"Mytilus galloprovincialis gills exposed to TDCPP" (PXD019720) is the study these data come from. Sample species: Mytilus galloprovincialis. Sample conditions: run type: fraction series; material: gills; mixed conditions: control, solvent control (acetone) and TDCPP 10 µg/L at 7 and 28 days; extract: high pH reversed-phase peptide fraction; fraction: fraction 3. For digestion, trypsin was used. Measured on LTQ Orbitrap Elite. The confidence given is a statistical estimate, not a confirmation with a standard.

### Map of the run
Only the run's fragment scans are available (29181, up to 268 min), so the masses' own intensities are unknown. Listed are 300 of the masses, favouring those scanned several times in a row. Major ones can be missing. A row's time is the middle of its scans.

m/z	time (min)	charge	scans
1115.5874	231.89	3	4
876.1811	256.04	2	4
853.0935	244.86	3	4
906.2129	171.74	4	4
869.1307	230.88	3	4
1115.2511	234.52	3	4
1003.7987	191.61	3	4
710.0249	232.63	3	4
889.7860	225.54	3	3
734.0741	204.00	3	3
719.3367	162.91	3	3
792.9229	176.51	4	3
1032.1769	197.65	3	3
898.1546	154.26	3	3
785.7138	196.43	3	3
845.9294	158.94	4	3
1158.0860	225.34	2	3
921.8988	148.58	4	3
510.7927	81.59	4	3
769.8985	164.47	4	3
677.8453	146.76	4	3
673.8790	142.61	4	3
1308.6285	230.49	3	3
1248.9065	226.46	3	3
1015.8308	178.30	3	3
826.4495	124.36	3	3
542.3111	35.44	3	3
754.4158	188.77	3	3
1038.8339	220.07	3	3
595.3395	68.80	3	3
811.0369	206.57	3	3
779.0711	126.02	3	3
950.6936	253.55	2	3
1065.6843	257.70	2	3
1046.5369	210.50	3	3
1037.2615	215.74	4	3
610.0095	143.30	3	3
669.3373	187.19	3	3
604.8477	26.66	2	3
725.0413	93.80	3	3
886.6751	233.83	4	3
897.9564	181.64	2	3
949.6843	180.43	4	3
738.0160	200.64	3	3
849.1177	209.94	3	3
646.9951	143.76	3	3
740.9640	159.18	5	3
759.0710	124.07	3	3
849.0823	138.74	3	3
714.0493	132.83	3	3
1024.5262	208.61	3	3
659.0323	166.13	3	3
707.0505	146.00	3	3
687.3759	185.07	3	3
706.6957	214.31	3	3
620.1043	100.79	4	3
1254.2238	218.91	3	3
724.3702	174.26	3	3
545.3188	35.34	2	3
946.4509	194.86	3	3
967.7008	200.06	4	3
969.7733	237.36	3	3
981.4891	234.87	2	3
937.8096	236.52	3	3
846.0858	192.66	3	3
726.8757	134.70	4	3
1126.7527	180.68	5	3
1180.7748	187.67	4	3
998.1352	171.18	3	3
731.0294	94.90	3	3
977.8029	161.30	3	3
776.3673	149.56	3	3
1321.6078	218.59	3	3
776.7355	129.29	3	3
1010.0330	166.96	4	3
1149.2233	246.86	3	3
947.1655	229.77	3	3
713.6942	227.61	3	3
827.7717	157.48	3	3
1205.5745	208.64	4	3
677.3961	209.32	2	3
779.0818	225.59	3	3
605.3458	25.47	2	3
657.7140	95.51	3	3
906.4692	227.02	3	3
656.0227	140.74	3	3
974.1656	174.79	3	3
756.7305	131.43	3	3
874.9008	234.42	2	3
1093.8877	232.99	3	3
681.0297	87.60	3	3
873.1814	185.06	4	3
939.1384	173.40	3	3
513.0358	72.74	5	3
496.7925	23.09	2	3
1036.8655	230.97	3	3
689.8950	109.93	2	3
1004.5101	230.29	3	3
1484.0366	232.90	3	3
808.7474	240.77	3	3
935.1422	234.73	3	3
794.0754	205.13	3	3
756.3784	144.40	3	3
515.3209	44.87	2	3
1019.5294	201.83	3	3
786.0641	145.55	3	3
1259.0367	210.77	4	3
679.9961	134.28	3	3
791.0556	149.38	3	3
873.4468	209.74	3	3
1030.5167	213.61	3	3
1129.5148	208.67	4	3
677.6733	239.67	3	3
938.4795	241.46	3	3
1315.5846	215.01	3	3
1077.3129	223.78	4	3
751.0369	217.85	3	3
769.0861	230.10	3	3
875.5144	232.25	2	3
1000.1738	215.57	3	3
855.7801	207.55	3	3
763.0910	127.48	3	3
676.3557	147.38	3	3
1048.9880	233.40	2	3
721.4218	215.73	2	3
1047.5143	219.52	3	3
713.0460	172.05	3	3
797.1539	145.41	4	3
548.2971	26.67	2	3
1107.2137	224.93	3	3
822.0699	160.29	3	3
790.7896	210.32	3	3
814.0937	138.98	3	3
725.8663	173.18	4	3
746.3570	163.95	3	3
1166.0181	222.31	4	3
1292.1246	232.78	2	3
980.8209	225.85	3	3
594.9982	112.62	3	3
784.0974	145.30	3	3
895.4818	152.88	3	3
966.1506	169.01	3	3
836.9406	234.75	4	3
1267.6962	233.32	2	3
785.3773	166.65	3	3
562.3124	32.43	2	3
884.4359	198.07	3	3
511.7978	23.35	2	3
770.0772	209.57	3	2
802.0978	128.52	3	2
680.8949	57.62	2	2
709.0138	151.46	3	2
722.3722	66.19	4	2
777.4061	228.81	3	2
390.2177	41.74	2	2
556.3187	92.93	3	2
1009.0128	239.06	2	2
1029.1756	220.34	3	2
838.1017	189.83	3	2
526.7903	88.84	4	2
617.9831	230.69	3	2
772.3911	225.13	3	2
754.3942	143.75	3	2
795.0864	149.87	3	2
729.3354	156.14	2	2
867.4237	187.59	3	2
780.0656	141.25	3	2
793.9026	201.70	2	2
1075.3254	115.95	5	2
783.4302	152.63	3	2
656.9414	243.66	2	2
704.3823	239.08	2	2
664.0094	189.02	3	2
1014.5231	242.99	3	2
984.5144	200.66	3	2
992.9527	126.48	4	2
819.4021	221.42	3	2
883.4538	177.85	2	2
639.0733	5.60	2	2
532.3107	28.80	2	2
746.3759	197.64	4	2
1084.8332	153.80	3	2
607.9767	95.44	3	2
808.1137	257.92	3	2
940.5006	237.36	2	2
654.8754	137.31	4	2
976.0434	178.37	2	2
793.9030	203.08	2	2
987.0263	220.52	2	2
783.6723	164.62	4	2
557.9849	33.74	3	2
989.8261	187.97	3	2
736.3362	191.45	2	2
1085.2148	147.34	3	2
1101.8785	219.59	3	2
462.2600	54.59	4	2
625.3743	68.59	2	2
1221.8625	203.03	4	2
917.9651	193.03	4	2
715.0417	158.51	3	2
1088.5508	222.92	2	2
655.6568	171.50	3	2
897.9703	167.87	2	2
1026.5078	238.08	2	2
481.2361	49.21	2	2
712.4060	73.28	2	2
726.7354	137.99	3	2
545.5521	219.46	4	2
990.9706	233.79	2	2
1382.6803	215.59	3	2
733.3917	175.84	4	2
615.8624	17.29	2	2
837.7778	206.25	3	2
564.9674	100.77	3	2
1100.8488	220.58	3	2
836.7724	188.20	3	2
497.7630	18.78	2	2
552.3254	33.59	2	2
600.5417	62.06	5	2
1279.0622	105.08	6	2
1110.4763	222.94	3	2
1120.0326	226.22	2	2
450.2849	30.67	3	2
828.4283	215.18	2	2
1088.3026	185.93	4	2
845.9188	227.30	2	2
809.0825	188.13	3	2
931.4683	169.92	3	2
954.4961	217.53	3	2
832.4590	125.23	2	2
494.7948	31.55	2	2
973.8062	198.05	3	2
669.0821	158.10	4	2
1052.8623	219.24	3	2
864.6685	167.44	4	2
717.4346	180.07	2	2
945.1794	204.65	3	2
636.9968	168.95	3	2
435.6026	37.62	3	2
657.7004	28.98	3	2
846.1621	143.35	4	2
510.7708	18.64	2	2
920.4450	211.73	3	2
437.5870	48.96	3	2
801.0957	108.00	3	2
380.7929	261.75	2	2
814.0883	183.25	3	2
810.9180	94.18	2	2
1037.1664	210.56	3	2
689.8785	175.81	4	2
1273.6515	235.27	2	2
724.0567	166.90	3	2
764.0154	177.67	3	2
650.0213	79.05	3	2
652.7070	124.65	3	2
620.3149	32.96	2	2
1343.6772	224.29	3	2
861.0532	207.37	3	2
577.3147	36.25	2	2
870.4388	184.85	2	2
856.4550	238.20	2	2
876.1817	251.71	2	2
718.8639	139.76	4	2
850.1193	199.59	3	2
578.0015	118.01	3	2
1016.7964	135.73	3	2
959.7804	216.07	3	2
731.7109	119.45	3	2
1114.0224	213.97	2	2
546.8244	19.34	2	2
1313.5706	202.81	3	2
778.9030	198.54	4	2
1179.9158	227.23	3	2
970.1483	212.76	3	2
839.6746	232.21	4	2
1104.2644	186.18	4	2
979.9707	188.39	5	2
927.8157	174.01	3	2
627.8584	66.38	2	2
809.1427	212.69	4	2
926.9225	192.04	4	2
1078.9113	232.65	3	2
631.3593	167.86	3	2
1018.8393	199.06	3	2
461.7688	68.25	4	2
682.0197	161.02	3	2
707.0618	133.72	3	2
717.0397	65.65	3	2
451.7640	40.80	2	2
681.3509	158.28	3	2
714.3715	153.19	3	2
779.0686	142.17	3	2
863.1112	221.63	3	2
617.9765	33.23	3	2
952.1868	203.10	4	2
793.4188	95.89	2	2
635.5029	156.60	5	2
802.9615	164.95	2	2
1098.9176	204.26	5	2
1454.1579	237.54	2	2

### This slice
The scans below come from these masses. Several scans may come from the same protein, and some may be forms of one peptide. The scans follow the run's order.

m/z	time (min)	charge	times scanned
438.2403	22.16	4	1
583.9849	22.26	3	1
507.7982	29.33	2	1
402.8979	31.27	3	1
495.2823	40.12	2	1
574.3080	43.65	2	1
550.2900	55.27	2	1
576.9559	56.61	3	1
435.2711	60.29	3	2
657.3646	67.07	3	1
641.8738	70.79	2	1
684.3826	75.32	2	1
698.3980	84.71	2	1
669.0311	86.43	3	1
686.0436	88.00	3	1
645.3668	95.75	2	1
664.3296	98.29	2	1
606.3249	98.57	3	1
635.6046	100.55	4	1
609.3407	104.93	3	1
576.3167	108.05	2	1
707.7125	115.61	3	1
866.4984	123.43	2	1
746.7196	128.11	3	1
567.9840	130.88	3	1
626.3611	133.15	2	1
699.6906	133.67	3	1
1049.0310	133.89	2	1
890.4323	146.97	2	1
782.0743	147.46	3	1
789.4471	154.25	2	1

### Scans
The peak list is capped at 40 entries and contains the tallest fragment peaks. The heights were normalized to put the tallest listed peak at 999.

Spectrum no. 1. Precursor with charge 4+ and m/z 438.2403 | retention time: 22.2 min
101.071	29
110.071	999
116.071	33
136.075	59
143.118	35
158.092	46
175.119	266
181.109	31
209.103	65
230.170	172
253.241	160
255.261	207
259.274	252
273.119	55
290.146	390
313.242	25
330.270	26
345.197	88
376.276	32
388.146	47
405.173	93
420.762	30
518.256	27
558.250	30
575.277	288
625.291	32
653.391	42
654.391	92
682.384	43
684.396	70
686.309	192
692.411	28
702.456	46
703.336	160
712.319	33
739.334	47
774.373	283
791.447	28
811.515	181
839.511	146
Sequence: (tmt)-DK(tmt)HHAQGLDDR
Confidence: 99%
Source protein: Tektin (MGAL_10B037938, A0A8B6HQ37)
Ions assigned:
101.071	29	Q immonium
110.071	999	H immonium
116.071	33	?
136.075	59	?
143.118	35	?
158.092	46	y_1-NH3
175.119	266	y_1
181.109	31	internal-HA-CO
209.103	65	internal-HA
230.170	172	intact tag
253.241	160	?
255.261	207	?
259.274	252	?
273.119	55	y_2-NH3
290.146	390	y_2
313.242	25	?
330.270	26	?
345.197	88	b_1
376.276	32	?
388.146	47	y_3-NH3
405.173	93	y_3
420.762	30	?
518.256	27	y_4
558.250	30	y_5-NH3
575.277	288	y_5
625.291	32	?
653.391	42	?
654.391	92	?
682.384	43	?
684.396	70	?
686.309	192	y_6-NH3
692.411	28	?
702.456	46	b_2
703.336	160	y_6
712.319	33	?
739.334	47	?
774.373	283	y_7
791.447	28	?
811.515	181	a_3
839.511	146	b_3

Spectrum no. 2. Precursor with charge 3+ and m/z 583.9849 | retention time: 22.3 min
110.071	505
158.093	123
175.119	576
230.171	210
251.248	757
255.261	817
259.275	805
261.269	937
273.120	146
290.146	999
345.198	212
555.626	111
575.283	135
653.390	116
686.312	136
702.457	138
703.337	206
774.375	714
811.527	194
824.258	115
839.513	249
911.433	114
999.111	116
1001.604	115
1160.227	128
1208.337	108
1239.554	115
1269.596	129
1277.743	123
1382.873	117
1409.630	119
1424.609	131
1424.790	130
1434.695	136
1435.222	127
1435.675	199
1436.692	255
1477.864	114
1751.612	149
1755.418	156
Same neutral mass as scan 1, at another charge and at about the same time. Recurring here: scan 1's b_1, b_2, b_3, y_1, y_2, y_5, y_6 and y_7.
Sequence: (tmt)-DK(tmt)HHAQGLDDR
Confidence: 99%
Source protein: Tektin (MGAL_10B037938, A0A8B6HQ37)
Ions assigned:
110.071	505	H immonium
158.093	123	y_1-NH3
175.119	576	y_1
230.171	210	intact tag
251.248	757	?
255.261	817	?
259.275	805	?
261.269	937	?
273.120	146	y_2-NH3
290.146	999	y_2
345.198	212	b_1
555.626	111	?
575.283	135	y_5
653.390	116	?
686.312	136	y_6-NH3
702.457	138	b_2
703.337	206	y_6
774.375	714	y_7
811.527	194	a_3
824.258	115	?
839.513	249	b_3
911.433	114	y_8
999.111	116	?
1001.604	115	?
1160.227	128	?
1208.337	108	?
1239.554	115	?
1269.596	129	?
1277.743	123	?
1382.873	117	?
1409.630	119	?
1424.609	131	?
1424.790	130	?
1434.695	136	?
1435.222	127	?
1435.675	199	?
1436.692	255	?
1477.864	114	?
1751.612	149	?
1755.418	156	?

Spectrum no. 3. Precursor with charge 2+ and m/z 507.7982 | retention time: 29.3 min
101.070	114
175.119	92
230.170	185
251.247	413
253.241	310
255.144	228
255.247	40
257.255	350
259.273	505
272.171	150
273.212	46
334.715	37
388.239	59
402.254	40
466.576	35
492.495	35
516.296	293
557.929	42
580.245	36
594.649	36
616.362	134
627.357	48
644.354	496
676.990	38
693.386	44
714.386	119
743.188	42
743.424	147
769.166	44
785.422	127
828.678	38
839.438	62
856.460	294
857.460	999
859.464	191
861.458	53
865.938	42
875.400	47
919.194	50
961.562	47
Sequence: (tmt)-ASQQVPR
Confidence: 99%
Source protein: Dynein heavy chain, axonemal (MGAL_10B002920, A0A8B6BVQ6)
Ions assigned:
101.070	114	Q immonium
175.119	92	y_1
230.170	185	intact tag
251.247	413	?
253.241	310	?
255.144	228	y_2-NH3
255.247	40	?
257.255	350	?
259.273	505	?
272.171	150	y_2
273.212	46	a_1
334.715	37	?
388.239	59	b_2
402.254	40	?
466.576	35	?
492.495	35	?
516.296	293	b_3
557.929	42	?
580.245	36	?
594.649	36	?
616.362	134	a_4
627.357	48	y_5
644.354	496	b_4
676.990	38	?
693.386	44	?
714.386	119	y_6
743.188	42	?
743.424	147	b_5
769.166	44	?
785.422	127	?
828.678	38	?
839.438	62	?
856.460	294	?
857.460	999	?
859.464	191	?
861.458	53	?
865.938	42	?
875.400	47	?
919.194	50	?
961.562	47	?

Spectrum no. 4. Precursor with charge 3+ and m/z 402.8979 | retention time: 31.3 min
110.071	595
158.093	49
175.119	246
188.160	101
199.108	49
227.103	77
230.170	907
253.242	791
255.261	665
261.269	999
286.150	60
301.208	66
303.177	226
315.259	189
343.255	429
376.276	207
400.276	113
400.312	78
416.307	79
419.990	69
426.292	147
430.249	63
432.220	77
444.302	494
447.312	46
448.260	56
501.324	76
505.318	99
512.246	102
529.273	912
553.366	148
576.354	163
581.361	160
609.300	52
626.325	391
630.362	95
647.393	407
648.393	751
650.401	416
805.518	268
Sequence: (tmt)-ITHPPEQR
Confidence: 99%
Source protein: Uncharacterized protein (MGAL_10B033500, A0A8B6GGM8)
Ions assigned:
110.071	595	H immonium
158.093	49	y_1-NH3
175.119	246	y_1
188.160	101	?
199.108	49	?
227.103	77	?
230.170	907	intact tag
253.242	791	?
255.261	665	?
261.269	999	?
286.150	60	y_2-NH3
301.208	66	?
303.177	226	y_2
315.259	189	a_1
343.255	429	b_1
376.276	207	?
400.276	113	?
400.312	78	?
416.307	79	a_2
419.990	69	?
426.292	147	b_2-H2O
430.249	63	?
432.220	77	y_3
444.302	494	b_2
447.312	46	?
448.260	56	?
501.324	76	?
505.318	99	?
512.246	102	y_4-NH3
529.273	912	y_4
553.366	148	a_3
576.354	163	?
581.361	160	b_3
609.300	52	y_5-NH3
626.325	391	y_5
630.362	95	?
647.393	407	?
648.393	751	?
650.401	416	?
805.518	268	?

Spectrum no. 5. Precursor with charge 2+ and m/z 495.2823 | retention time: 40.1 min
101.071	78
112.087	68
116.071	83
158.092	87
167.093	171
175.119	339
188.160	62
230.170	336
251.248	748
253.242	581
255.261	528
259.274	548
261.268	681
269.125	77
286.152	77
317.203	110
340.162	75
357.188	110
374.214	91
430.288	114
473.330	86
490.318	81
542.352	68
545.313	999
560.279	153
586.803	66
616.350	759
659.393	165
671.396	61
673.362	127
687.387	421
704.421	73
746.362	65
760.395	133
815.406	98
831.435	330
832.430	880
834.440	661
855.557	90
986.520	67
Sequence: (tmt)-SLDAAQR
Confidence: 99%
Source protein: Uncharacterized protein (MGAL_10B092381A, A0A8B6BGA0)
Ions assigned:
101.071	78	Q immonium
112.087	68	R-NH3 immonium
116.071	83	?
158.092	87	y_1-NH3
167.093	171	?
175.119	339	y_1
188.160	62	?
230.170	336	intact tag
251.248	748	?
253.242	581	?
255.261	528	?
259.274	548	?
261.268	681	?
269.125	77	?
286.152	77	y_2-NH3
317.203	110	b_1
340.162	75	?
357.188	110	y_3-NH3
374.214	91	y_3
430.288	114	b_2
473.330	86	?
490.318	81	?
542.352	68	?
545.313	999	b_3
560.279	153	y_5
586.803	66	?
616.350	759	b_4
659.393	165	a_5
671.396	61	?
673.362	127	y_6
687.387	421	b_5
704.421	73	?
746.362	65	?
760.395	133	?
815.406	98	?
831.435	330	?
832.430	880	?
834.440	661	?
855.557	90	?
986.520	67	?

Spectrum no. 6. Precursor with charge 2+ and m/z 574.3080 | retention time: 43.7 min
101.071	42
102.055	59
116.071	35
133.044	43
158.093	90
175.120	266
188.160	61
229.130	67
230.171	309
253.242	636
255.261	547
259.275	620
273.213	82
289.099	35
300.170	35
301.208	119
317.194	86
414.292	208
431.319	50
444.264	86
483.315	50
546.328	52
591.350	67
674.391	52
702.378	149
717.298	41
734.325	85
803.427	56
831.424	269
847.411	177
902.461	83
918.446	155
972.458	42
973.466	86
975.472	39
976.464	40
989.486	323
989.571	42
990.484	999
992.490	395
Sequence: (tmt)-ALC(cam)QEAAR
Confidence: 99%
Source protein: Hydrocephalus-inducing protein (MGAL_10B001985, A0A8B6ER63)
Ions assigned:
101.071	42	Q immonium
102.055	59	E immonium
116.071	35	?
133.044	43	C(cam) immonium
158.093	90	y_1-NH3
175.120	266	y_1
188.160	61	?
229.130	67	y_2-NH3
230.171	309	intact tag
253.242	636	?
255.261	547	?
259.275	620	?
273.213	82	a_1
289.099	35	?
300.170	35	y_3-NH3
301.208	119	b_1
317.194	86	y_3
414.292	208	b_2
431.319	50	?
444.264	86	?
483.315	50	?
546.328	52	a_3
591.350	67	?
674.391	52	a_4
702.378	149	b_4
717.298	41	y_6-NH3
734.325	85	y_6
803.427	56	a_5
831.424	269	b_5
847.411	177	y_7
902.461	83	b_6
918.446	155	?
972.458	42	?
973.466	86	?
975.472	39	?
976.464	40	?
989.486	323	?
989.571	42	?
990.484	999	?
992.490	395	?

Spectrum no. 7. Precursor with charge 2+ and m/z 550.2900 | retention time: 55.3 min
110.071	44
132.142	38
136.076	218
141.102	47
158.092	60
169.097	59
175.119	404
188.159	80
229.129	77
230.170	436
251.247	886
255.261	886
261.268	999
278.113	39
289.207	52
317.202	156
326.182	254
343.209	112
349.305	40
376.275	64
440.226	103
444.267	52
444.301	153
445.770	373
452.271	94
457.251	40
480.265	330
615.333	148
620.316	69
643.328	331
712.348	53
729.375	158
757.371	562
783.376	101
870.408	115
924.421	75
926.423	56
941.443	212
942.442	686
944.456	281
Sequence: (tmt)-SYYNPAR
Confidence: 99%
Source protein: Tektin (MGAL_10B037938, A0A8B6HQ37)
Ions assigned:
110.071	44	?
132.142	38	?
136.076	218	Y immonium
141.102	47	?
158.092	60	y_1-NH3
169.097	59	?
175.119	404	y_1
188.159	80	?
229.129	77	y_4(2+)
230.170	436	intact tag
251.247	886	?
255.261	886	?
261.268	999	?
278.113	39	?
289.207	52	a_1
317.202	156	b_1
326.182	254	y_3-NH3
343.209	112	y_3
349.305	40	?
376.275	64	?
440.226	103	y_4-NH3
444.267	52	?
444.301	153	?
445.770	373	?
452.271	94	a_2
457.251	40	y_4
480.265	330	b_2
615.333	148	a_3
620.316	69	y_5
643.328	331	b_3
712.348	53	?
729.375	158	a_4
757.371	562	b_4
783.376	101	y_6
870.408	115	?
924.421	75	?
926.423	56	?
941.443	212	?
942.442	686	?
944.456	281	?

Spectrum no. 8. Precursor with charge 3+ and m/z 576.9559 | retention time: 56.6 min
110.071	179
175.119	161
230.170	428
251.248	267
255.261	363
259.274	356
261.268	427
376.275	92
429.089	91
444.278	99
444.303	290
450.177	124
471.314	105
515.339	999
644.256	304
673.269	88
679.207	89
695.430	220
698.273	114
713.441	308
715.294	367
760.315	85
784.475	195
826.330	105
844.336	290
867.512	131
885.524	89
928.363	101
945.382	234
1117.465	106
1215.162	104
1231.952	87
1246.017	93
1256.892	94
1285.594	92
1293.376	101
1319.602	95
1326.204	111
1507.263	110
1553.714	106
Sequence: (tmt)-ITAPTATEAGHC(cam)DR
Confidence: 99%
Source protein: T-complex protein 1 subunit theta (MGAL_10B079740, A0A8B6CDY5)
Ions assigned:
110.071	179	H immonium
175.119	161	y_1
230.170	428	intact tag
251.248	267	?
255.261	363	?
259.274	356	?
261.268	427	?
376.275	92	?
429.089	91	?
444.278	99	?
444.303	290	b_2
450.177	124	y_3
471.314	105	?
515.339	999	b_3
644.256	304	y_5
673.269	88	?
679.207	89	?
695.430	220	b_5-H2O
698.273	114	y_6-NH3
713.441	308	b_5
715.294	367	y_6
760.315	85	?
784.475	195	b_6
826.330	105	y_7-H2O
844.336	290	y_7
867.512	131	b_7-H2O
885.524	89	b_7
928.363	101	y_8-NH3
945.382	234	y_8
1117.465	106	y_10
1215.162	104	?
1231.952	87	?
1246.017	93	?
1256.892	94	?
1285.594	92	?
1293.376	101	?
1319.602	95	?
1326.204	111	?
1507.263	110	?
1553.714	106	?

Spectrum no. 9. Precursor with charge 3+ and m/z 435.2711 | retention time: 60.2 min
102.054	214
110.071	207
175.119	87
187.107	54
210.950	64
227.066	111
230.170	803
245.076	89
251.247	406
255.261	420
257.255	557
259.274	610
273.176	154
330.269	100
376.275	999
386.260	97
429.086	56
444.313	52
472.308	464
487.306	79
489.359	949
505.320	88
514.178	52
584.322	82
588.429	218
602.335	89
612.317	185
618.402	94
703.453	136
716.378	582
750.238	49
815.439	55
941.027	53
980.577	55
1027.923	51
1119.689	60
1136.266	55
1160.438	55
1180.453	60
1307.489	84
Sequence: NK(tmt)EDVLK(tmt)
Confidence: 99%
Source protein: T-complex protein 1 subunit theta (MGAL_10B079740, A0A8B6CDY5)
Ions assigned:
102.054	214	E immonium
110.071	207	?
175.119	87	?
187.107	54	?
210.950	64	?
227.066	111	internal-ED-H2O
230.170	803	intact tag
245.076	89	internal-ED
251.247	406	?
255.261	420	?
257.255	557	?
259.274	610	?
273.176	154	?
330.269	100	?
376.275	999	y_1
386.260	97	?
429.086	56	?
444.313	52	a_2
472.308	464	b_2
487.306	79	internal-K(tmt)E
489.359	949	y_2
505.320	88	?
514.178	52	?
584.322	82	b_3-NH3
588.429	218	y_3
602.335	89	internal-K(tmt)ED
612.317	185	?
618.402	94	?
703.453	136	y_4
716.378	582	b_4
750.238	49	?
815.439	55	b_5
941.027	53	?
980.577	55	?
1027.923	51	?
1119.689	60	?
1136.266	55	?
1160.438	55	?
1180.453	60	?
1307.489	84	?

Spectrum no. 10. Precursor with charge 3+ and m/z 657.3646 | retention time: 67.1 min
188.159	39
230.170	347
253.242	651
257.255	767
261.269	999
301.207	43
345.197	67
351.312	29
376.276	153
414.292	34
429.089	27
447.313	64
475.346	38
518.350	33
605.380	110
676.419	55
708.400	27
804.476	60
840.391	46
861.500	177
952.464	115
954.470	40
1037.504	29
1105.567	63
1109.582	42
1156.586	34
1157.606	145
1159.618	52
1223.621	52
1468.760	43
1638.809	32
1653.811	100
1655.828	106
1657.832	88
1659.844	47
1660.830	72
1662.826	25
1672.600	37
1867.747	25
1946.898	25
Sequence: not identified

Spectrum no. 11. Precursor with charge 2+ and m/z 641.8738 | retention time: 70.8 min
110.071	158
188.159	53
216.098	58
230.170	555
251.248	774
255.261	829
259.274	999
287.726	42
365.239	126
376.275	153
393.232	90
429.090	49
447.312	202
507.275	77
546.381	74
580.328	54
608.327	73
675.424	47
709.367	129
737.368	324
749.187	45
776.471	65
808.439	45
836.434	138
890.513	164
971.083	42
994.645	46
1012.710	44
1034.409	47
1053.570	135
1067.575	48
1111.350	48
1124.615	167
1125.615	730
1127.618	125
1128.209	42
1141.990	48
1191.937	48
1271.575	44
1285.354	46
Sequence: (tmt)-YNTEVAK(tmt)
Confidence: 99%
Source protein: Endoplasmic reticulum resident protein 44 (MGAL_10B003642, A0A8B6H228)
Ions assigned:
110.071	158	?
188.159	53	?
216.098	58	?
230.170	555	intact tag
251.248	774	?
255.261	829	?
259.274	999	?
287.726	42	?
365.239	126	a_1
376.275	153	y_1
393.232	90	b_1
429.090	49	?
447.312	202	y_2
507.275	77	b_2
546.381	74	y_3
580.328	54	a_3
608.327	73	b_3
675.424	47	y_4
709.367	129	a_4
737.368	324	b_4
749.187	45	?
776.471	65	y_5
808.439	45	a_5
836.434	138	b_5
890.513	164	y_6
971.083	42	?
994.645	46	?
1012.710	44	?
1034.409	47	?
1053.570	135	?
1067.575	48	?
1111.350	48	?
1124.615	167	?
1125.615	730	?
1127.618	125	?
1128.209	42	?
1141.990	48	?
1191.937	48	?
1271.575	44	?
1285.354	46	?

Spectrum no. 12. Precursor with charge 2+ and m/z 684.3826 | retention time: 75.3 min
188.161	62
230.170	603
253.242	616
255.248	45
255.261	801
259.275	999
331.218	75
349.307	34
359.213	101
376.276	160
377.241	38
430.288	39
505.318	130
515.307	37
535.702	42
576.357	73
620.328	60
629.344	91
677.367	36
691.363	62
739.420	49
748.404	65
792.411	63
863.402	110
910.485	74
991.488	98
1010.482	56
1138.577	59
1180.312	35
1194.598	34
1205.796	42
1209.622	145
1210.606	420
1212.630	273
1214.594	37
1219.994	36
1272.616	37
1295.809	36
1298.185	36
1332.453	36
Sequence: (tmt)-EVGNYAEK(tmt)
Confidence: 99%
Source protein: Uncharacterized protein (MGAL_10B063162, A0A8B6H3J0)
Ions assigned:
188.161	62	?
230.170	603	intact tag
253.242	616	?
255.248	45	?
255.261	801	?
259.275	999	?
331.218	75	a_1
349.307	34	?
359.213	101	b_1
376.276	160	y_1
377.241	38	?
430.288	39	a_2
505.318	130	y_2
515.307	37	b_3
535.702	42	?
576.357	73	y_3
620.328	60	?
629.344	91	b_4
677.367	36	?
691.363	62	?
739.420	49	y_4
748.404	65	?
792.411	63	b_5
863.402	110	?
910.485	74	y_6
991.488	98	?
1010.482	56	?
1138.577	59	?
1180.312	35	?
1194.598	34	?
1205.796	42	?
1209.622	145	?
1210.606	420	?
1212.630	273	?
1214.594	37	?
1219.994	36	?
1272.616	37	?
1295.809	36	?
1298.185	36	?
1332.453	36	?
Probably co-isolated: (tmt)-FNEAGDEK(tmt), charge 2, m/z 684.36; its peaks: b_3 620.328, y_4 677.367, b_4 691.363, y_5 748.404, y_7 991.488

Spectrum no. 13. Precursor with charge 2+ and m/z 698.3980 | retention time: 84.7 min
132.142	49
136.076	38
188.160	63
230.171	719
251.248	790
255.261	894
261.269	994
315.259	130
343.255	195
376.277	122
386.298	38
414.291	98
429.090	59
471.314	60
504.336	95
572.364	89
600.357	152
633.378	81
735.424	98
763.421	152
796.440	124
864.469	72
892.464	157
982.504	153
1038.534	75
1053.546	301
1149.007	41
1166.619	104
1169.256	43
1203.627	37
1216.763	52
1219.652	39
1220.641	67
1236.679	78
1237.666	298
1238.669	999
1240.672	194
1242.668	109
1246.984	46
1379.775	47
Sequence: (tmt)-LAGEYEQK(tmt)
Confidence: 99%
Source protein: Cilia- and flagella-associated protein 43 (MGAL_10B058930, A0A8B6DYY6)
Ions assigned:
132.142	49	?
136.076	38	Y immonium
188.160	63	?
230.171	719	intact tag
251.248	790	?
255.261	894	?
261.269	994	?
315.259	130	a_1
343.255	195	b_1
376.277	122	y_1
386.298	38	a_2
414.291	98	b_2
429.090	59	?
471.314	60	b_3
504.336	95	y_2
572.364	89	a_4
600.357	152	b_4
633.378	81	y_3
735.424	98	a_5
763.421	152	b_5
796.440	124	y_4
864.469	72	a_6
892.464	157	b_6
982.504	153	y_6
1038.534	75	?
1053.546	301	y_7
1149.007	41	?
1166.619	104	?
1169.256	43	?
1203.627	37	?
1216.763	52	?
1219.652	39	?
1220.641	67	?
1236.679	78	?
1237.666	298	?
1238.669	999	?
1240.672	194	?
1242.668	109	?
1246.984	46	?
1379.775	47	?

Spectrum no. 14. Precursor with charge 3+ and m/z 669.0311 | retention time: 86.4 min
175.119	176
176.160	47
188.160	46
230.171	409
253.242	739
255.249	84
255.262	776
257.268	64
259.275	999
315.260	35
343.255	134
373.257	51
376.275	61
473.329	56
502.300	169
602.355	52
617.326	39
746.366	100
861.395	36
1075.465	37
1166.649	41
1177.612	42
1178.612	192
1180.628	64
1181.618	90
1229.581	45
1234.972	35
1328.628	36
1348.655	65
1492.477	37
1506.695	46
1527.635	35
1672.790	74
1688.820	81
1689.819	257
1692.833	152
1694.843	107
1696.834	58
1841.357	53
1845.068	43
Sequence: (tmt)-LMQGQK(tmt)DEDEVVR
Confidence: 90%
Source protein: Cilia- and flagella-associated protein 43 (MGAL_10B058930, A0A8B6DYY6)
Ions assigned:
175.119	176	y_1
176.160	47	?
188.160	46	?
230.171	409	intact tag
253.242	739	?
255.249	84	?
255.262	776	?
257.268	64	?
259.275	999	?
315.260	35	a_1
343.255	134	b_1
373.257	51	y_3
376.275	61	?
473.329	56	?
502.300	169	y_4
602.355	52	b_3
617.326	39	y_5
746.366	100	y_6
861.395	36	y_7
1075.465	37	?
1166.649	41	?
1177.612	42	?
1178.612	192	?
1180.628	64	?
1181.618	90	?
1229.581	45	?
1234.972	35	?
1328.628	36	?
1348.655	65	?
1492.477	37	?
1506.695	46	?
1527.635	35	?
1672.790	74	?
1688.820	81	?
1689.819	257	?
1692.833	152	?
1694.843	107	?
1696.834	58	?
1841.357	53	?
1845.068	43	?

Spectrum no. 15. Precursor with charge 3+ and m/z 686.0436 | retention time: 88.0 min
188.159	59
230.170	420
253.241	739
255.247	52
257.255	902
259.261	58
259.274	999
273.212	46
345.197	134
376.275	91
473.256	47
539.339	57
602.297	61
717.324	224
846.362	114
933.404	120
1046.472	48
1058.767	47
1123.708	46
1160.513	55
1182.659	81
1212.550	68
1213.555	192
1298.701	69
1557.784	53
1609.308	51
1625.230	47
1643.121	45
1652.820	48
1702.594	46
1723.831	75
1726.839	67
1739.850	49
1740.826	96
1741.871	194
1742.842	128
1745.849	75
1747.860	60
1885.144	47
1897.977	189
Sequence: (tmt)-DQEDESLNK(tmt)YK(tmt)
Confidence: 99%
Source protein: Rho GDP-dissociation inhibitor 3 (MGAL_10B057277, A0A8B6CIZ4)
Ions assigned:
188.159	59	?
230.170	420	intact tag
253.241	739	?
255.247	52	?
257.255	902	?
259.261	58	?
259.274	999	?
273.212	46	?
345.197	134	b_1
376.275	91	y_1
473.256	47	b_2
539.339	57	y_2
602.297	61	b_3
717.324	224	b_4
846.362	114	b_5
933.404	120	b_6
1046.472	48	b_7
1058.767	47	?
1123.708	46	y_5
1160.513	55	b_8
1182.659	81	?
1212.550	68	?
1213.555	192	?
1298.701	69	?
1557.784	53	?
1609.308	51	?
1625.230	47	?
1643.121	45	?
1652.820	48	?
1702.594	46	?
1723.831	75	?
1726.839	67	?
1739.850	49	?
1740.826	96	?
1741.871	194	?
1742.842	128	?
1745.849	75	?
1747.860	60	?
1885.144	47	?
1897.977	189	?

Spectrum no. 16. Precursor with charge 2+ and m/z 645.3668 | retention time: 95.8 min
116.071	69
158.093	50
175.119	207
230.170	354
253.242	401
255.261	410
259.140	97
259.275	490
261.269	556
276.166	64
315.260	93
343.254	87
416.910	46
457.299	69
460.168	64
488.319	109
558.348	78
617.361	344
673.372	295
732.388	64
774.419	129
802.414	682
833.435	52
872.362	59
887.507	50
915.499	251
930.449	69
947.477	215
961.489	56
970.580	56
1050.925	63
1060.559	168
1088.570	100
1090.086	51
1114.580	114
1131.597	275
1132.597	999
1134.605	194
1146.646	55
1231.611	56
Sequence: (tmt)-LNTDEIVTR
Confidence: 99%
Source protein: 26S proteasome regulatory subunit T5 (MGAL_10B045249, A0A8B6BI87)
Ions assigned:
116.071	69	?
158.093	50	y_1-NH3
175.119	207	y_1
230.170	354	intact tag
253.242	401	?
255.261	410	?
259.140	97	y_2-NH3
259.275	490	?
261.269	556	?
276.166	64	y_2
315.260	93	a_1
343.254	87	b_1
416.910	46	?
457.299	69	b_2
460.168	64	internal-NTDE
488.319	109	y_4
558.348	78	b_3
617.361	344	y_5
673.372	295	b_4
732.388	64	y_6
774.419	129	a_5
802.414	682	b_5
833.435	52	y_7
872.362	59	?
887.507	50	a_6
915.499	251	b_6
930.449	69	y_8-NH3
947.477	215	y_8
961.489	56	?
970.580	56	?
1050.925	63	?
1060.559	168	?
1088.570	100	?
1090.086	51	?
1114.580	114	?
1131.597	275	?
1132.597	999	?
1134.605	194	?
1146.646	55	?
1231.611	56	?

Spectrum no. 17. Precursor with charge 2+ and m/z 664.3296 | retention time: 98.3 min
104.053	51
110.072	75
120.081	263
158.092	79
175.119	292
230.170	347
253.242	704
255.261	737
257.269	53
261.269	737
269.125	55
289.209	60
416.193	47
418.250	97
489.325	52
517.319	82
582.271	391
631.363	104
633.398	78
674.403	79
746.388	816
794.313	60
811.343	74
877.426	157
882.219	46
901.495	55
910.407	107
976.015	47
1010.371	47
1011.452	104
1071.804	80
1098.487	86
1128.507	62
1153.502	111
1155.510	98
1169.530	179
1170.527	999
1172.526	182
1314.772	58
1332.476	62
Sequence: (tmt)-STVNDMFER
Confidence: 99%
Source protein: Dynein heavy chain, axonemal (MGAL_10B002920, A0A8B6BVQ6)
Ions assigned:
104.053	51	M immonium
110.072	75	?
120.081	263	F immonium
158.092	79	y_1-NH3
175.119	292	y_1
230.170	347	intact tag
253.242	704	?
255.261	737	?
257.269	53	?
261.269	737	?
269.125	55	?
289.209	60	a_1
416.193	47	?
418.250	97	b_2
489.325	52	a_3
517.319	82	b_3
582.271	391	y_4
631.363	104	b_4
633.398	78	?
674.403	79	?
746.388	816	b_5
794.313	60	y_6-NH3
811.343	74	y_6
877.426	157	b_6
882.219	46	?
901.495	55	?
910.407	107	y_7
976.015	47	?
1010.371	47	?
1011.452	104	y_8
1071.804	80	?
1098.487	86	?
1128.507	62	?
1153.502	111	?
1155.510	98	?
1169.530	179	?
1170.527	999	?
1172.526	182	?
1314.772	58	?
1332.476	62	?

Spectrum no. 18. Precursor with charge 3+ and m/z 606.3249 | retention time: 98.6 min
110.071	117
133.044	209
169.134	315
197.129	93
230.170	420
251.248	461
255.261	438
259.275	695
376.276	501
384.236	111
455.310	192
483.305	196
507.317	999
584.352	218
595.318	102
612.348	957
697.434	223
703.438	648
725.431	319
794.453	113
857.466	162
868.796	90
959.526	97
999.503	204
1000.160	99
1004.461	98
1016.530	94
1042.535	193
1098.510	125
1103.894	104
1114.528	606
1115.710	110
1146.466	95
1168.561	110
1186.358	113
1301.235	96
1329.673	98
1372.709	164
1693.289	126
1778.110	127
Sequence: RINVELC(cam)NDPVMK(tmt)
Confidence: 99%
Source protein: Tektin (MGAL_10B037938, A0A8B6HQ37)
Ions assigned:
110.071	117	?
133.044	209	C(cam) immonium
169.134	315	internal-PV-CO
197.129	93	internal-PV
230.170	420	intact tag
251.248	461	?
255.261	438	?
259.275	695	?
376.276	501	y_1
384.236	111	b_3
455.310	192	a_4
483.305	196	b_4
507.317	999	y_2
584.352	218	a_5
595.318	102	b_5-NH3
612.348	957	b_5
697.434	223	a_6
703.438	648	y_4
725.431	319	b_6
794.453	113	?
857.466	162	?
868.796	90	?
959.526	97	?
999.503	204	b_8
1000.160	99	?
1004.461	98	?
1016.530	94	?
1042.535	193	?
1098.510	125	?
1103.894	104	?
1114.528	606	b_9
1115.710	110	?
1146.466	95	?
1168.561	110	?
1186.358	113	?
1301.235	96	?
1329.673	98	?
1372.709	164	?
1693.289	126	?
1778.110	127	?

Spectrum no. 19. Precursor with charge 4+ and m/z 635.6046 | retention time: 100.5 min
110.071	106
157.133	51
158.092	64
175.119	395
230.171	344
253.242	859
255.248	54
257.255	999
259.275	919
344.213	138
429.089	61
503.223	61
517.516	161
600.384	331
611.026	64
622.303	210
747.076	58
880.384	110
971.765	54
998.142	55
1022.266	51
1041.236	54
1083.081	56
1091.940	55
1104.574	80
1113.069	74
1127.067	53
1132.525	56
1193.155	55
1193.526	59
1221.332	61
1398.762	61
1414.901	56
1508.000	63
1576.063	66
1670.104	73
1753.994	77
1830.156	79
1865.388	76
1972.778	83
Sequence: (tmt)-NYDEEETK(tmt)K(tmt)DIQALR
Confidence: 90%
Source protein: Enolase-phosphatase E1 (MGAL_10B007810, A0A8B6D901)
Ions assigned:
110.071	106	?
157.133	51	?
158.092	64	y_1-NH3
175.119	395	y_1
230.171	344	intact tag
253.242	859	?
255.248	54	?
257.255	999	?
259.275	919	?
344.213	138	b_1
429.089	61	?
503.223	61	?
517.516	161	?
600.384	331	y_5
611.026	64	?
622.303	210	b_3
747.076	58	?
880.384	110	b_5
971.765	54	?
998.142	55	?
1022.266	51	?
1041.236	54	?
1083.081	56	?
1091.940	55	?
1104.574	80	?
1113.069	74	?
1127.067	53	?
1132.525	56	?
1193.155	55	?
1193.526	59	?
1221.332	61	?
1398.762	61	?
1414.901	56	?
1508.000	63	?
1576.063	66	?
1670.104	73	?
1753.994	77	?
1830.156	79	?
1865.388	76	?
1972.778	83	?

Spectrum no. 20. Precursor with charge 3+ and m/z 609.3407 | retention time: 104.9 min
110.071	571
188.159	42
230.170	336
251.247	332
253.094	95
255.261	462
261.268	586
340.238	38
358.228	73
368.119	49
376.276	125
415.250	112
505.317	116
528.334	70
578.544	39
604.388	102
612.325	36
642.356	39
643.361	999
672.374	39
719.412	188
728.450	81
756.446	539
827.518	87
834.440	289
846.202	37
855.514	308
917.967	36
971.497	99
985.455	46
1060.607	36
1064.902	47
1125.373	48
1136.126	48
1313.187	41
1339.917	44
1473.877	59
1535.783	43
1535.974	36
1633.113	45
Sequence: (tmt)-QGIDLVHDDVEK(tmt)
Confidence: 99%
Source protein: Tektin (MGAL_10B037938, A0A8B6HQ37)
Ions assigned:
110.071	571	H immonium
188.159	42	?
230.170	336	intact tag
251.247	332	?
253.094	95	internal-HD
255.261	462	?
261.268	586	?
340.238	38	?
358.228	73	b_1
368.119	49	internal-HDD
376.276	125	y_1
415.250	112	b_2
505.317	116	y_2
528.334	70	b_3
578.544	39	?
604.388	102	y_3
612.325	36	?
642.356	39	?
643.361	999	b_4
672.374	39	?
719.412	188	y_4
728.450	81	a_5
756.446	539	b_5
827.518	87	a_6
834.440	289	y_5
846.202	37	?
855.514	308	b_6
917.967	36	?
971.497	99	y_6
985.455	46	?
1060.607	36	?
1064.902	47	?
1125.373	48	?
1136.126	48	?
1313.187	41	?
1339.917	44	?
1473.877	59	?
1535.783	43	?
1535.974	36	?
1633.113	45	?

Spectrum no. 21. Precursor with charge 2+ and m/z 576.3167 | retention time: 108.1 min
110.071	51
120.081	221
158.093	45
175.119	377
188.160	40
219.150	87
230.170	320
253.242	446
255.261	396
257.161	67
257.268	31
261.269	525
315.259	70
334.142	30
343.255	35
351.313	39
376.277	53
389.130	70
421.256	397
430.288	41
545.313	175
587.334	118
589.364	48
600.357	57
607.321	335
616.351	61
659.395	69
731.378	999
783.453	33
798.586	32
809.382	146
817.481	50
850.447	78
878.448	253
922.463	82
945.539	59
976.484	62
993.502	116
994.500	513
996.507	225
Sequence: (tmt)-LSDADFVR
Confidence: 99%
Source protein: Dynein heavy chain, axonemal (MGAL_10B002920, A0A8B6BVQ6)
Ions assigned:
110.071	51	?
120.081	221	F immonium
158.093	45	y_1-NH3
175.119	377	y_1
188.160	40	?
219.150	87	?
230.170	320	intact tag
253.242	446	?
255.261	396	?
257.161	67	y_2-NH3
257.268	31	?
261.269	525	?
315.259	70	a_1
334.142	30	internal-ADF
343.255	35	b_1
351.313	39	?
376.277	53	?
389.130	70	internal-SDAD
421.256	397	y_3
430.288	41	b_2
545.313	175	b_3
587.334	118	?
589.364	48	?
600.357	57	?
607.321	335	y_5
616.351	61	b_4
659.395	69	?
731.378	999	b_5
783.453	33	?
798.586	32	?
809.382	146	y_7
817.481	50	?
850.447	78	a_6
878.448	253	b_6
922.463	82	?
945.539	59	?
976.484	62	?
993.502	116	?
994.500	513	?
996.507	225	?

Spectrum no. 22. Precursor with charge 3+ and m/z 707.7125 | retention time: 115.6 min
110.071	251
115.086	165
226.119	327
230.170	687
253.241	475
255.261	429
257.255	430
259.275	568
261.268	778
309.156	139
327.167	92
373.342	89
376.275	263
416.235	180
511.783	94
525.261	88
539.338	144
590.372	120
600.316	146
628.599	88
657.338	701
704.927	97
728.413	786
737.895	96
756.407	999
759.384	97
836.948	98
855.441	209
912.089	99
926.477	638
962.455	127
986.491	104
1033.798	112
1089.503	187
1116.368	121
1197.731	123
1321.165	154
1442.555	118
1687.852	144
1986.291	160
Sequence: (tmt)-DAPSGVPQTIADSNYK(tmt)
Confidence: 99%
Source protein: Uncharacterized protein (MGAL_10B041703, A0A8B6CAV2)
Ions assigned:
110.071	251	?
115.086	165	?
226.119	327	?
230.170	687	intact tag
253.241	475	?
255.261	429	?
257.255	430	?
259.275	568	?
261.268	778	?
309.156	139	internal-PQT-H2O
327.167	92	internal-PQT
373.342	89	?
376.275	263	y_1
416.235	180	b_2
511.783	94	?
525.261	88	?
539.338	144	y_2
590.372	120	?
600.316	146	b_4
628.599	88	?
657.338	701	b_5
704.927	97	?
728.413	786	a_6
737.895	96	?
756.407	999	b_6
759.384	97	?
836.948	98	?
855.441	209	y_5
912.089	99	?
926.477	638	y_6
962.455	127	?
986.491	104	?
1033.798	112	?
1089.503	187	?
1116.368	121	?
1197.731	123	?
1321.165	154	?
1442.555	118	?
1687.852	144	?
1986.291	160	?

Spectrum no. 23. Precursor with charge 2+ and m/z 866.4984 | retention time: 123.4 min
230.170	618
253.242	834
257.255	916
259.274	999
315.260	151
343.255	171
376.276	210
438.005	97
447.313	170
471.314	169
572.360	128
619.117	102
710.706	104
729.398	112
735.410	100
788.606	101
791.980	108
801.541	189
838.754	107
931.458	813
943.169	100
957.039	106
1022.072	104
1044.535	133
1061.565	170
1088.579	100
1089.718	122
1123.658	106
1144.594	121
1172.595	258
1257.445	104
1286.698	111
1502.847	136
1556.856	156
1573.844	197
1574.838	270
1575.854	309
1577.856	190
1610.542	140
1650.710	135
Sequence: (tmt)-LQEESDLQLAK(tmt)
Confidence: 99%
Source protein: Translation initiation factor 3 subunit J (MGAL_10B060697, A0A8B6BXP6)
Ions assigned:
230.170	618	intact tag
253.242	834	?
257.255	916	?
259.274	999	?
315.260	151	a_1
343.255	171	b_1
376.276	210	y_1
438.005	97	?
447.313	170	y_2
471.314	169	b_2
572.360	128	a_3
619.117	102	?
710.706	104	?
729.398	112	b_4
735.410	100	?
788.606	101	?
791.980	108	?
801.541	189	y_5
838.754	107	?
931.458	813	b_6
943.169	100	?
957.039	106	?
1022.072	104	?
1044.535	133	b_7
1061.565	170	?
1088.579	100	?
1089.718	122	?
1123.658	106	?
1144.594	121	?
1172.595	258	b_8
1257.445	104	?
1286.698	111	?
1502.847	136	?
1556.856	156	?
1573.844	197	?
1574.838	270	?
1575.854	309	?
1577.856	190	?
1610.542	140	?
1650.710	135	?

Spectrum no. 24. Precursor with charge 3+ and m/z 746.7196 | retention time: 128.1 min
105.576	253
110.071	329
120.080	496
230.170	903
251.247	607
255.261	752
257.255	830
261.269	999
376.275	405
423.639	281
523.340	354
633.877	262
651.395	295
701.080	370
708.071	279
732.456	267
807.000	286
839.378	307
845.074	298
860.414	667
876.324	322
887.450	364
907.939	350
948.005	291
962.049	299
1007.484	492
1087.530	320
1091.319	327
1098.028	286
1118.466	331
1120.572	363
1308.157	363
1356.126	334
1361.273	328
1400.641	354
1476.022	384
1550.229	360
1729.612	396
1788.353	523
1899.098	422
Sequence: (tmt)-AESDDLFLENSHQFK(tmt)
Confidence: 90%
Source protein: Peptidase S54 rhomboid domain-containing protein (MGAL_10B039153, A0A8B6CLZ0)
Ions assigned:
105.576	253	?
110.071	329	H immonium
120.080	496	F immonium
230.170	903	intact tag
251.247	607	?
255.261	752	?
257.255	830	?
261.269	999	?
376.275	405	y_1
423.639	281	?
523.340	354	y_2
633.877	262	?
651.395	295	y_3
701.080	370	?
708.071	279	?
732.456	267	?
807.000	286	?
839.378	307	?
845.074	298	?
860.414	667	b_6
876.324	322	?
887.450	364	?
907.939	350	?
948.005	291	?
962.049	299	?
1007.484	492	b_7
1087.530	320	?
1091.319	327	?
1098.028	286	?
1118.466	331	?
1120.572	363	b_8
1308.157	363	?
1356.126	334	?
1361.273	328	?
1400.641	354	?
1476.022	384	?
1550.229	360	?
1729.612	396	?
1788.353	523	?
1899.098	422	?

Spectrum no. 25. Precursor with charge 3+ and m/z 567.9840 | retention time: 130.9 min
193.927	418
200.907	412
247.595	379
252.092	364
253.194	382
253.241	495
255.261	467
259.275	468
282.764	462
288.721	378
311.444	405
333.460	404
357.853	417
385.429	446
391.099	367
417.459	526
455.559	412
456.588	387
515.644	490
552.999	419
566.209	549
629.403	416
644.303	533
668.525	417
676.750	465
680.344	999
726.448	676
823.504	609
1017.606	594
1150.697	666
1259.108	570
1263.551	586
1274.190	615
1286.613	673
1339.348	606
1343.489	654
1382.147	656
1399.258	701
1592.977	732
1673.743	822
Sequence: (tmt)-ETYGAQPPVELLR
Confidence: 90%
Source protein: Dynein heavy chain, axonemal (MGAL_10B002920, A0A8B6BVQ6)
Ions assigned:
193.927	418	?
200.907	412	?
247.595	379	?
252.092	364	?
253.194	382	?
253.241	495	?
255.261	467	?
259.275	468	?
282.764	462	?
288.721	378	?
311.444	405	?
333.460	404	?
357.853	417	?
385.429	446	?
391.099	367	?
417.459	526	?
455.559	412	?
456.588	387	?
515.644	490	?
552.999	419	?
566.209	549	?
629.403	416	y_5
644.303	533	?
668.525	417	?
676.750	465	?
680.344	999	b_4
726.448	676	y_6
823.504	609	y_7
1017.606	594	?
1150.697	666	?
1259.108	570	?
1263.551	586	?
1274.190	615	?
1286.613	673	?
1339.348	606	?
1343.489	654	?
1382.147	656	?
1399.258	701	?
1592.977	732	?
1673.743	822	?

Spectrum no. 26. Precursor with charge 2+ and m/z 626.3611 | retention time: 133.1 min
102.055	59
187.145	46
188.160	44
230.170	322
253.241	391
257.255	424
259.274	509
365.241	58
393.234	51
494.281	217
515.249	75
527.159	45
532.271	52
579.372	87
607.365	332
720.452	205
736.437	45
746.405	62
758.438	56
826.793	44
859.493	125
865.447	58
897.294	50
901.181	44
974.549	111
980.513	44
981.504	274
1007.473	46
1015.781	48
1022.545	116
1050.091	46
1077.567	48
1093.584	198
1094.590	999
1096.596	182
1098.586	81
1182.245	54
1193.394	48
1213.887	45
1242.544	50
Sequence: (tmt)-YTILRDEL
Confidence: 90%
Source protein: Endoplasmic reticulum resident protein 44 (MGAL_10B003642, A0A8B6H228)
Ions assigned:
102.055	59	E immonium
187.145	46	?
188.160	44	?
230.170	322	intact tag
253.241	391	?
257.255	424	?
259.274	509	?
365.241	58	a_1
393.234	51	b_1
494.281	217	b_2
515.249	75	y_4-NH3
527.159	45	?
532.271	52	y_4
579.372	87	a_3
607.365	332	b_3
720.452	205	b_4
736.437	45	?
746.405	62	?
758.438	56	y_6
826.793	44	?
859.493	125	y_7
865.447	58	?
897.294	50	?
901.181	44	?
974.549	111	b_6-NH3
980.513	44	?
981.504	274	?
1007.473	46	?
1015.781	48	?
1022.545	116	?
1050.091	46	?
1077.567	48	?
1093.584	198	?
1094.590	999	?
1096.596	182	?
1098.586	81	?
1182.245	54	?
1193.394	48	?
1213.887	45	?
1242.544	50	?

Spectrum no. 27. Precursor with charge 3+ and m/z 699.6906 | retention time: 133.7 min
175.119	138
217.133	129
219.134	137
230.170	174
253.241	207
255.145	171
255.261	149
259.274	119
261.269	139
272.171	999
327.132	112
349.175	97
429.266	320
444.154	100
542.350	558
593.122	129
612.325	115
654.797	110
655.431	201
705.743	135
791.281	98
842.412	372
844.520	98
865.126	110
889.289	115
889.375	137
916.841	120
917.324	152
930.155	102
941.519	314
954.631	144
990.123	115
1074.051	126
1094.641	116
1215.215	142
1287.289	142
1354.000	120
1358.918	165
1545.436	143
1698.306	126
Sequence: (tmt)-QALLGGGDAQDPFPNDPR
Confidence: 90%
Source protein: Rho GDP-dissociation inhibitor 3 (MGAL_10B057277, A0A8B6CIZ4)
Ions assigned:
175.119	138	y_1
217.133	129	?
219.134	137	?
230.170	174	intact tag
253.241	207	?
255.145	171	y_2-NH3
255.261	149	?
259.274	119	?
261.269	139	?
272.171	999	y_2
327.132	112	internal-PND
349.175	97	?
429.266	320	b_2
444.154	100	?
542.350	558	b_3
593.122	129	?
612.325	115	?
654.797	110	?
655.431	201	b_4
705.743	135	?
791.281	98	?
842.412	372	y_7
844.520	98	?
865.126	110	?
889.289	115	?
889.375	137	?
916.841	120	?
917.324	152	?
930.155	102	?
941.519	314	b_8
954.631	144	?
990.123	115	?
1074.051	126	?
1094.641	116	?
1215.215	142	?
1287.289	142	?
1354.000	120	?
1358.918	165	?
1545.436	143	?
1698.306	126	?

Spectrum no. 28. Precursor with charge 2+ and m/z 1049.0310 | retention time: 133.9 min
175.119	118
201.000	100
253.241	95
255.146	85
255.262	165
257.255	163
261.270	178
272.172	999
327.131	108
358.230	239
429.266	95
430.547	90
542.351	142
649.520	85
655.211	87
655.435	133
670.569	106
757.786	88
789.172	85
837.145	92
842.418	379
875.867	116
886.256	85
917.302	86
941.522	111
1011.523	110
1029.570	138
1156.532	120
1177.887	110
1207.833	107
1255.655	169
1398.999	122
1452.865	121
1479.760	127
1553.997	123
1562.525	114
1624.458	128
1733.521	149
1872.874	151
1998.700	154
Same neutral mass as scan 27, in a different charge state and at about the same time. Recurring here: scan 27's b_2, b_3, b_4, b_8, y_1, y_2 and y_7.
Sequence: (tmt)-QALLGGGDAQDPFPNDPR
Confidence: 90%
Source protein: Rho GDP-dissociation inhibitor 3 (MGAL_10B057277, A0A8B6CIZ4)
Ions assigned:
175.119	118	y_1
201.000	100	?
253.241	95	?
255.146	85	y_2-NH3
255.262	165	?
257.255	163	?
261.270	178	?
272.172	999	y_2
327.131	108	internal-PND
358.230	239	b_1
429.266	95	b_2
430.547	90	?
542.351	142	b_3
649.520	85	?
655.211	87	?
655.435	133	b_4
670.569	106	?
757.786	88	?
789.172	85	?
837.145	92	?
842.418	379	y_7
875.867	116	?
886.256	85	?
917.302	86	?
941.522	111	b_8
1011.523	110	?
1029.570	138	?
1156.532	120	y_10
1177.887	110	?
1207.833	107	?
1255.655	169	b_11
1398.999	122	?
1452.865	121	?
1479.760	127	?
1553.997	123	?
1562.525	114	?
1624.458	128	?
1733.521	149	?
1872.874	151	?
1998.700	154	?

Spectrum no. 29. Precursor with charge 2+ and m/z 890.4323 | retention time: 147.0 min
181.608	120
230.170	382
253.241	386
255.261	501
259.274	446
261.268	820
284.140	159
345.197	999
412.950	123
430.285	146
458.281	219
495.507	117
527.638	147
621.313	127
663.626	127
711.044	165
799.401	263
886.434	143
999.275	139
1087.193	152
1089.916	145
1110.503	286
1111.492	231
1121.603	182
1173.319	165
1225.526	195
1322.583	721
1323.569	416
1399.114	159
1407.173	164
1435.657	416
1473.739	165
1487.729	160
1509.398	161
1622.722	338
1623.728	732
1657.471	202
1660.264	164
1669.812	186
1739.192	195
Sequence: (tmt)-DIPDESIC(cam)PWYR
Confidence: 99%
Source protein: Peptide chain release factor subunit 3 (MGAL_10B041254, A0A8B6GPZ6)
Ions assigned:
181.608	120	?
230.170	382	intact tag
253.241	386	?
255.261	501	?
259.274	446	?
261.268	820	?
284.140	159	?
345.197	999	b_1
412.950	123	?
430.285	146	a_2
458.281	219	b_2
495.507	117	?
527.638	147	?
621.313	127	y_4
663.626	127	?
711.044	165	?
799.401	263	b_5
886.434	143	b_6
999.275	139	?
1087.193	152	?
1089.916	145	?
1110.503	286	y_8
1111.492	231	?
1121.603	182	?
1173.319	165	?
1225.526	195	y_9
1322.583	721	y_10
1323.569	416	?
1399.114	159	?
1407.173	164	?
1435.657	416	y_11
1473.739	165	?
1487.729	160	?
1509.398	161	?
1622.722	338	?
1623.728	732	?
1657.471	202	?
1660.264	164	?
1669.812	186	?
1739.192	195	?

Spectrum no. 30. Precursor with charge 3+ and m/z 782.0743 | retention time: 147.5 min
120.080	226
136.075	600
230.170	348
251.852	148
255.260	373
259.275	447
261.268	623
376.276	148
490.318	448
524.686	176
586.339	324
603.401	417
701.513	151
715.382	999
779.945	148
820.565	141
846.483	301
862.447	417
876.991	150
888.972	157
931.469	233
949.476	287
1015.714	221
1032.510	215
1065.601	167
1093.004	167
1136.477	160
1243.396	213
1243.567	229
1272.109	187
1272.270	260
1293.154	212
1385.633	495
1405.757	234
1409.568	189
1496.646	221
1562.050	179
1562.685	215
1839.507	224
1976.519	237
Sequence: (tmt)-QVEEFSTYGDLNEINK(tmt)
Confidence: 99%
Source protein: Dynein heavy chain, axonemal (MGAL_10B002920, A0A8B6BVQ6)
Ions assigned:
120.080	226	F immonium
136.075	600	Y immonium
230.170	348	intact tag
251.852	148	?
255.260	373	?
259.275	447	?
261.268	623	?
376.276	148	y_1
490.318	448	y_2
524.686	176	?
586.339	324	b_3
603.401	417	y_3
701.513	151	?
715.382	999	b_4
779.945	148	?
820.565	141	?
846.483	301	y_5
862.447	417	b_5
876.991	150	?
888.972	157	?
931.469	233	b_6-H2O
949.476	287	b_6
1015.714	221	?
1032.510	215	b_7-H2O
1065.601	167	?
1093.004	167	?
1136.477	160	?
1243.396	213	?
1243.567	229	?
1272.109	187	?
1272.270	260	?
1293.154	212	?
1385.633	495	b_10
1405.757	234	?
1409.568	189	?
1496.646	221	?
1562.050	179	?
1562.685	215	?
1839.507	224	?
1976.519	237	?

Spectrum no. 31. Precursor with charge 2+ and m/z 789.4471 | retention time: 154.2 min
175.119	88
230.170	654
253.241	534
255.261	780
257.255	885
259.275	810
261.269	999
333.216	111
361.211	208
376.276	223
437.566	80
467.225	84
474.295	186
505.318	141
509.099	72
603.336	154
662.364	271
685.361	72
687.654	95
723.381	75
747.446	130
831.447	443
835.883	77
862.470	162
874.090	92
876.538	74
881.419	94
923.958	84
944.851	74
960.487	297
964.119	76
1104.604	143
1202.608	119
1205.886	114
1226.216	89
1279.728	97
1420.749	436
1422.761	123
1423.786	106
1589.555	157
Sequence: (tmt)-MLELDEIEK(tmt)
Confidence: 99%
Source protein: Proteasome subunit alpha type (MGAL_10B051070, A0A8B6HUT7)
Ions assigned:
175.119	88	?
230.170	654	intact tag
253.241	534	?
255.261	780	?
257.255	885	?
259.275	810	?
261.269	999	?
333.216	111	a_1
361.211	208	b_1
376.276	223	y_1
437.566	80	?
467.225	84	?
474.295	186	b_2
505.318	141	y_2
509.099	72	?
603.336	154	b_3
662.364	271	?
685.361	72	?
687.654	95	?
723.381	75	?
747.446	130	y_4
831.447	443	b_5
835.883	77	?
862.470	162	y_5
874.090	92	?
876.538	74	?
881.419	94	?
923.958	84	?
944.851	74	?
960.487	297	b_6
964.119	76	?
1104.604	143	y_7
1202.608	119	b_8
1205.886	114	?
1226.216	89	?
1279.728	97	?
1420.749	436	?
1422.761	123	?
1423.786	106	?
1589.555	157	?

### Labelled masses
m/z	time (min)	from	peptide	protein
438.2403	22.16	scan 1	(tmt)-DK(tmt)HHAQGLDDR	Tektin (A0A8B6HQ37)
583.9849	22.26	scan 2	(tmt)-DK(tmt)HHAQGLDDR	Tektin (A0A8B6HQ37)
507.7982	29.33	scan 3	(tmt)-ASQQVPR	Dynein heavy chain, axonemal (A0A8B6BVQ6)
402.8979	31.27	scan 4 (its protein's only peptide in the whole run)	(tmt)-ITHPPEQR	Uncharacterized protein (A0A8B6GGM8) (rests on one peptide)
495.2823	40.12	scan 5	(tmt)-SLDAAQR	Uncharacterized protein (A0A8B6BGA0)
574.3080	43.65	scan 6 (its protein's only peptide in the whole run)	(tmt)-ALC(cam)QEAAR	Hydrocephalus-inducing protein (A0A8B6ER63) (rests on one peptide)
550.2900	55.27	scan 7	(tmt)-SYYNPAR	Tektin (A0A8B6HQ37)
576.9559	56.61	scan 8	(tmt)-ITAPTATEAGHC(cam)DR	T-complex protein 1 subunit theta (A0A8B6CDY5)
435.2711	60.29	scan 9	NK(tmt)EDVLK(tmt)	T-complex protein 1 subunit theta (A0A8B6CDY5)
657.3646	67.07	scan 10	not assigned	-
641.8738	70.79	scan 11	(tmt)-YNTEVAK(tmt)	Endoplasmic reticulum resident protein 44 (A0A8B6H228)
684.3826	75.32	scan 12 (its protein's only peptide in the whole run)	(tmt)-EVGNYAEK(tmt)	Uncharacterized protein (A0A8B6H3J0) (rests on one peptide)
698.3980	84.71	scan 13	(tmt)-LAGEYEQK(tmt)	Cilia- and flagella-associated protein 43 (A0A8B6DYY6)
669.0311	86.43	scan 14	(tmt)-LMQGQK(tmt)DEDEVVR	Cilia- and flagella-associated protein 43 (A0A8B6DYY6)
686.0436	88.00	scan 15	(tmt)-DQEDESLNK(tmt)YK(tmt)	Rho GDP-dissociation inhibitor 3 (A0A8B6CIZ4)
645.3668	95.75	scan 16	(tmt)-LNTDEIVTR	26S proteasome regulatory subunit T5 (A0A8B6BI87)
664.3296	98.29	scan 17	(tmt)-STVNDMFER	Dynein heavy chain, axonemal (A0A8B6BVQ6)
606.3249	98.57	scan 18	RINVELC(cam)NDPVMK(tmt)	Tektin (A0A8B6HQ37)
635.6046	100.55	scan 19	(tmt)-NYDEEETK(tmt)K(tmt)DIQALR	Enolase-phosphatase E1 (A0A8B6D901)
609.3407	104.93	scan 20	(tmt)-QGIDLVHDDVEK(tmt)	Tektin (A0A8B6HQ37)
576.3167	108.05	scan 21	(tmt)-LSDADFVR	Dynein heavy chain, axonemal (A0A8B6BVQ6)
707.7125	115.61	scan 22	(tmt)-DAPSGVPQTIADSNYK(tmt)	Uncharacterized protein (A0A8B6CAV2)
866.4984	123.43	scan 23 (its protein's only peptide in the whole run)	(tmt)-LQEESDLQLAK(tmt)	Translation initiation factor 3 subunit J (A0A8B6BXP6) (rests on one peptide)
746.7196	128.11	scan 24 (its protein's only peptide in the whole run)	(tmt)-AESDDLFLENSHQFK(tmt)	Peptidase S54 rhomboid domain-containing protein (A0A8B6CLZ0) (rests on one peptide)
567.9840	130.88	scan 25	(tmt)-ETYGAQPPVELLR	Dynein heavy chain, axonemal (A0A8B6BVQ6)
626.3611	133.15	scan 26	(tmt)-YTILRDEL	Endoplasmic reticulum resident protein 44 (A0A8B6H228)
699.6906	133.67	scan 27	(tmt)-QALLGGGDAQDPFPNDPR	Rho GDP-dissociation inhibitor 3 (A0A8B6CIZ4)
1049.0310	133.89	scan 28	(tmt)-QALLGGGDAQDPFPNDPR	Rho GDP-dissociation inhibitor 3 (A0A8B6CIZ4)
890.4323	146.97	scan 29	(tmt)-DIPDESIC(cam)PWYR	Peptide chain release factor subunit 3 (A0A8B6GPZ6)
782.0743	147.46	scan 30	(tmt)-QVEEFSTYGDLNEINK(tmt)	Dynein heavy chain, axonemal (A0A8B6BVQ6)
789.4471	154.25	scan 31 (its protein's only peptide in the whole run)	(tmt)-MLELDEIEK(tmt)	Proteasome subunit alpha type (A0A8B6HUT7) (rests on one peptide)

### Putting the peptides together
- Scans 1, 2, 7, 18 and 20: 4 peptides of Tektin (MGAL_10B037938, A0A8B6HQ37). These scans cover residues 75-81, 200-211, 254-264 and 400-412 of its 489 residues.
- Scans 3, 17, 21, 25 and 30: 5 peptides of Dynein heavy chain, axonemal (MGAL_10B002920, A0A8B6BVQ6). These scans cover residues 426-432, 691-706, 1771-1779, 2043-2055 and 3006-3013 of its 3340 residues.
- Scans 8 and 9: 2 peptides of T-complex protein 1 subunit theta (MGAL_10B079740, A0A8B6CDY5). These scans cover residues 156-162 and 336-349 of its 544 residues.
- Scans 11 and 26: 2 peptides of Endoplasmic reticulum resident protein 44 (MGAL_10B003642, A0A8B6H228). These scans cover residues 278-284 and 419-426 of its 426 residues.
- Scans 13 and 14: 2 peptides of Cilia- and flagella-associated protein 43 (MGAL_10B058930, A0A8B6DYY6). These scans cover residues 778-790 and 1217-1224 of its 1732 residues.
- Scans 15, 27 and 28: 2 peptides of Rho GDP-dissociation inhibitor 3 (MGAL_10B057277, A0A8B6CIZ4). These scans cover residues 38-66 of its 201 residues.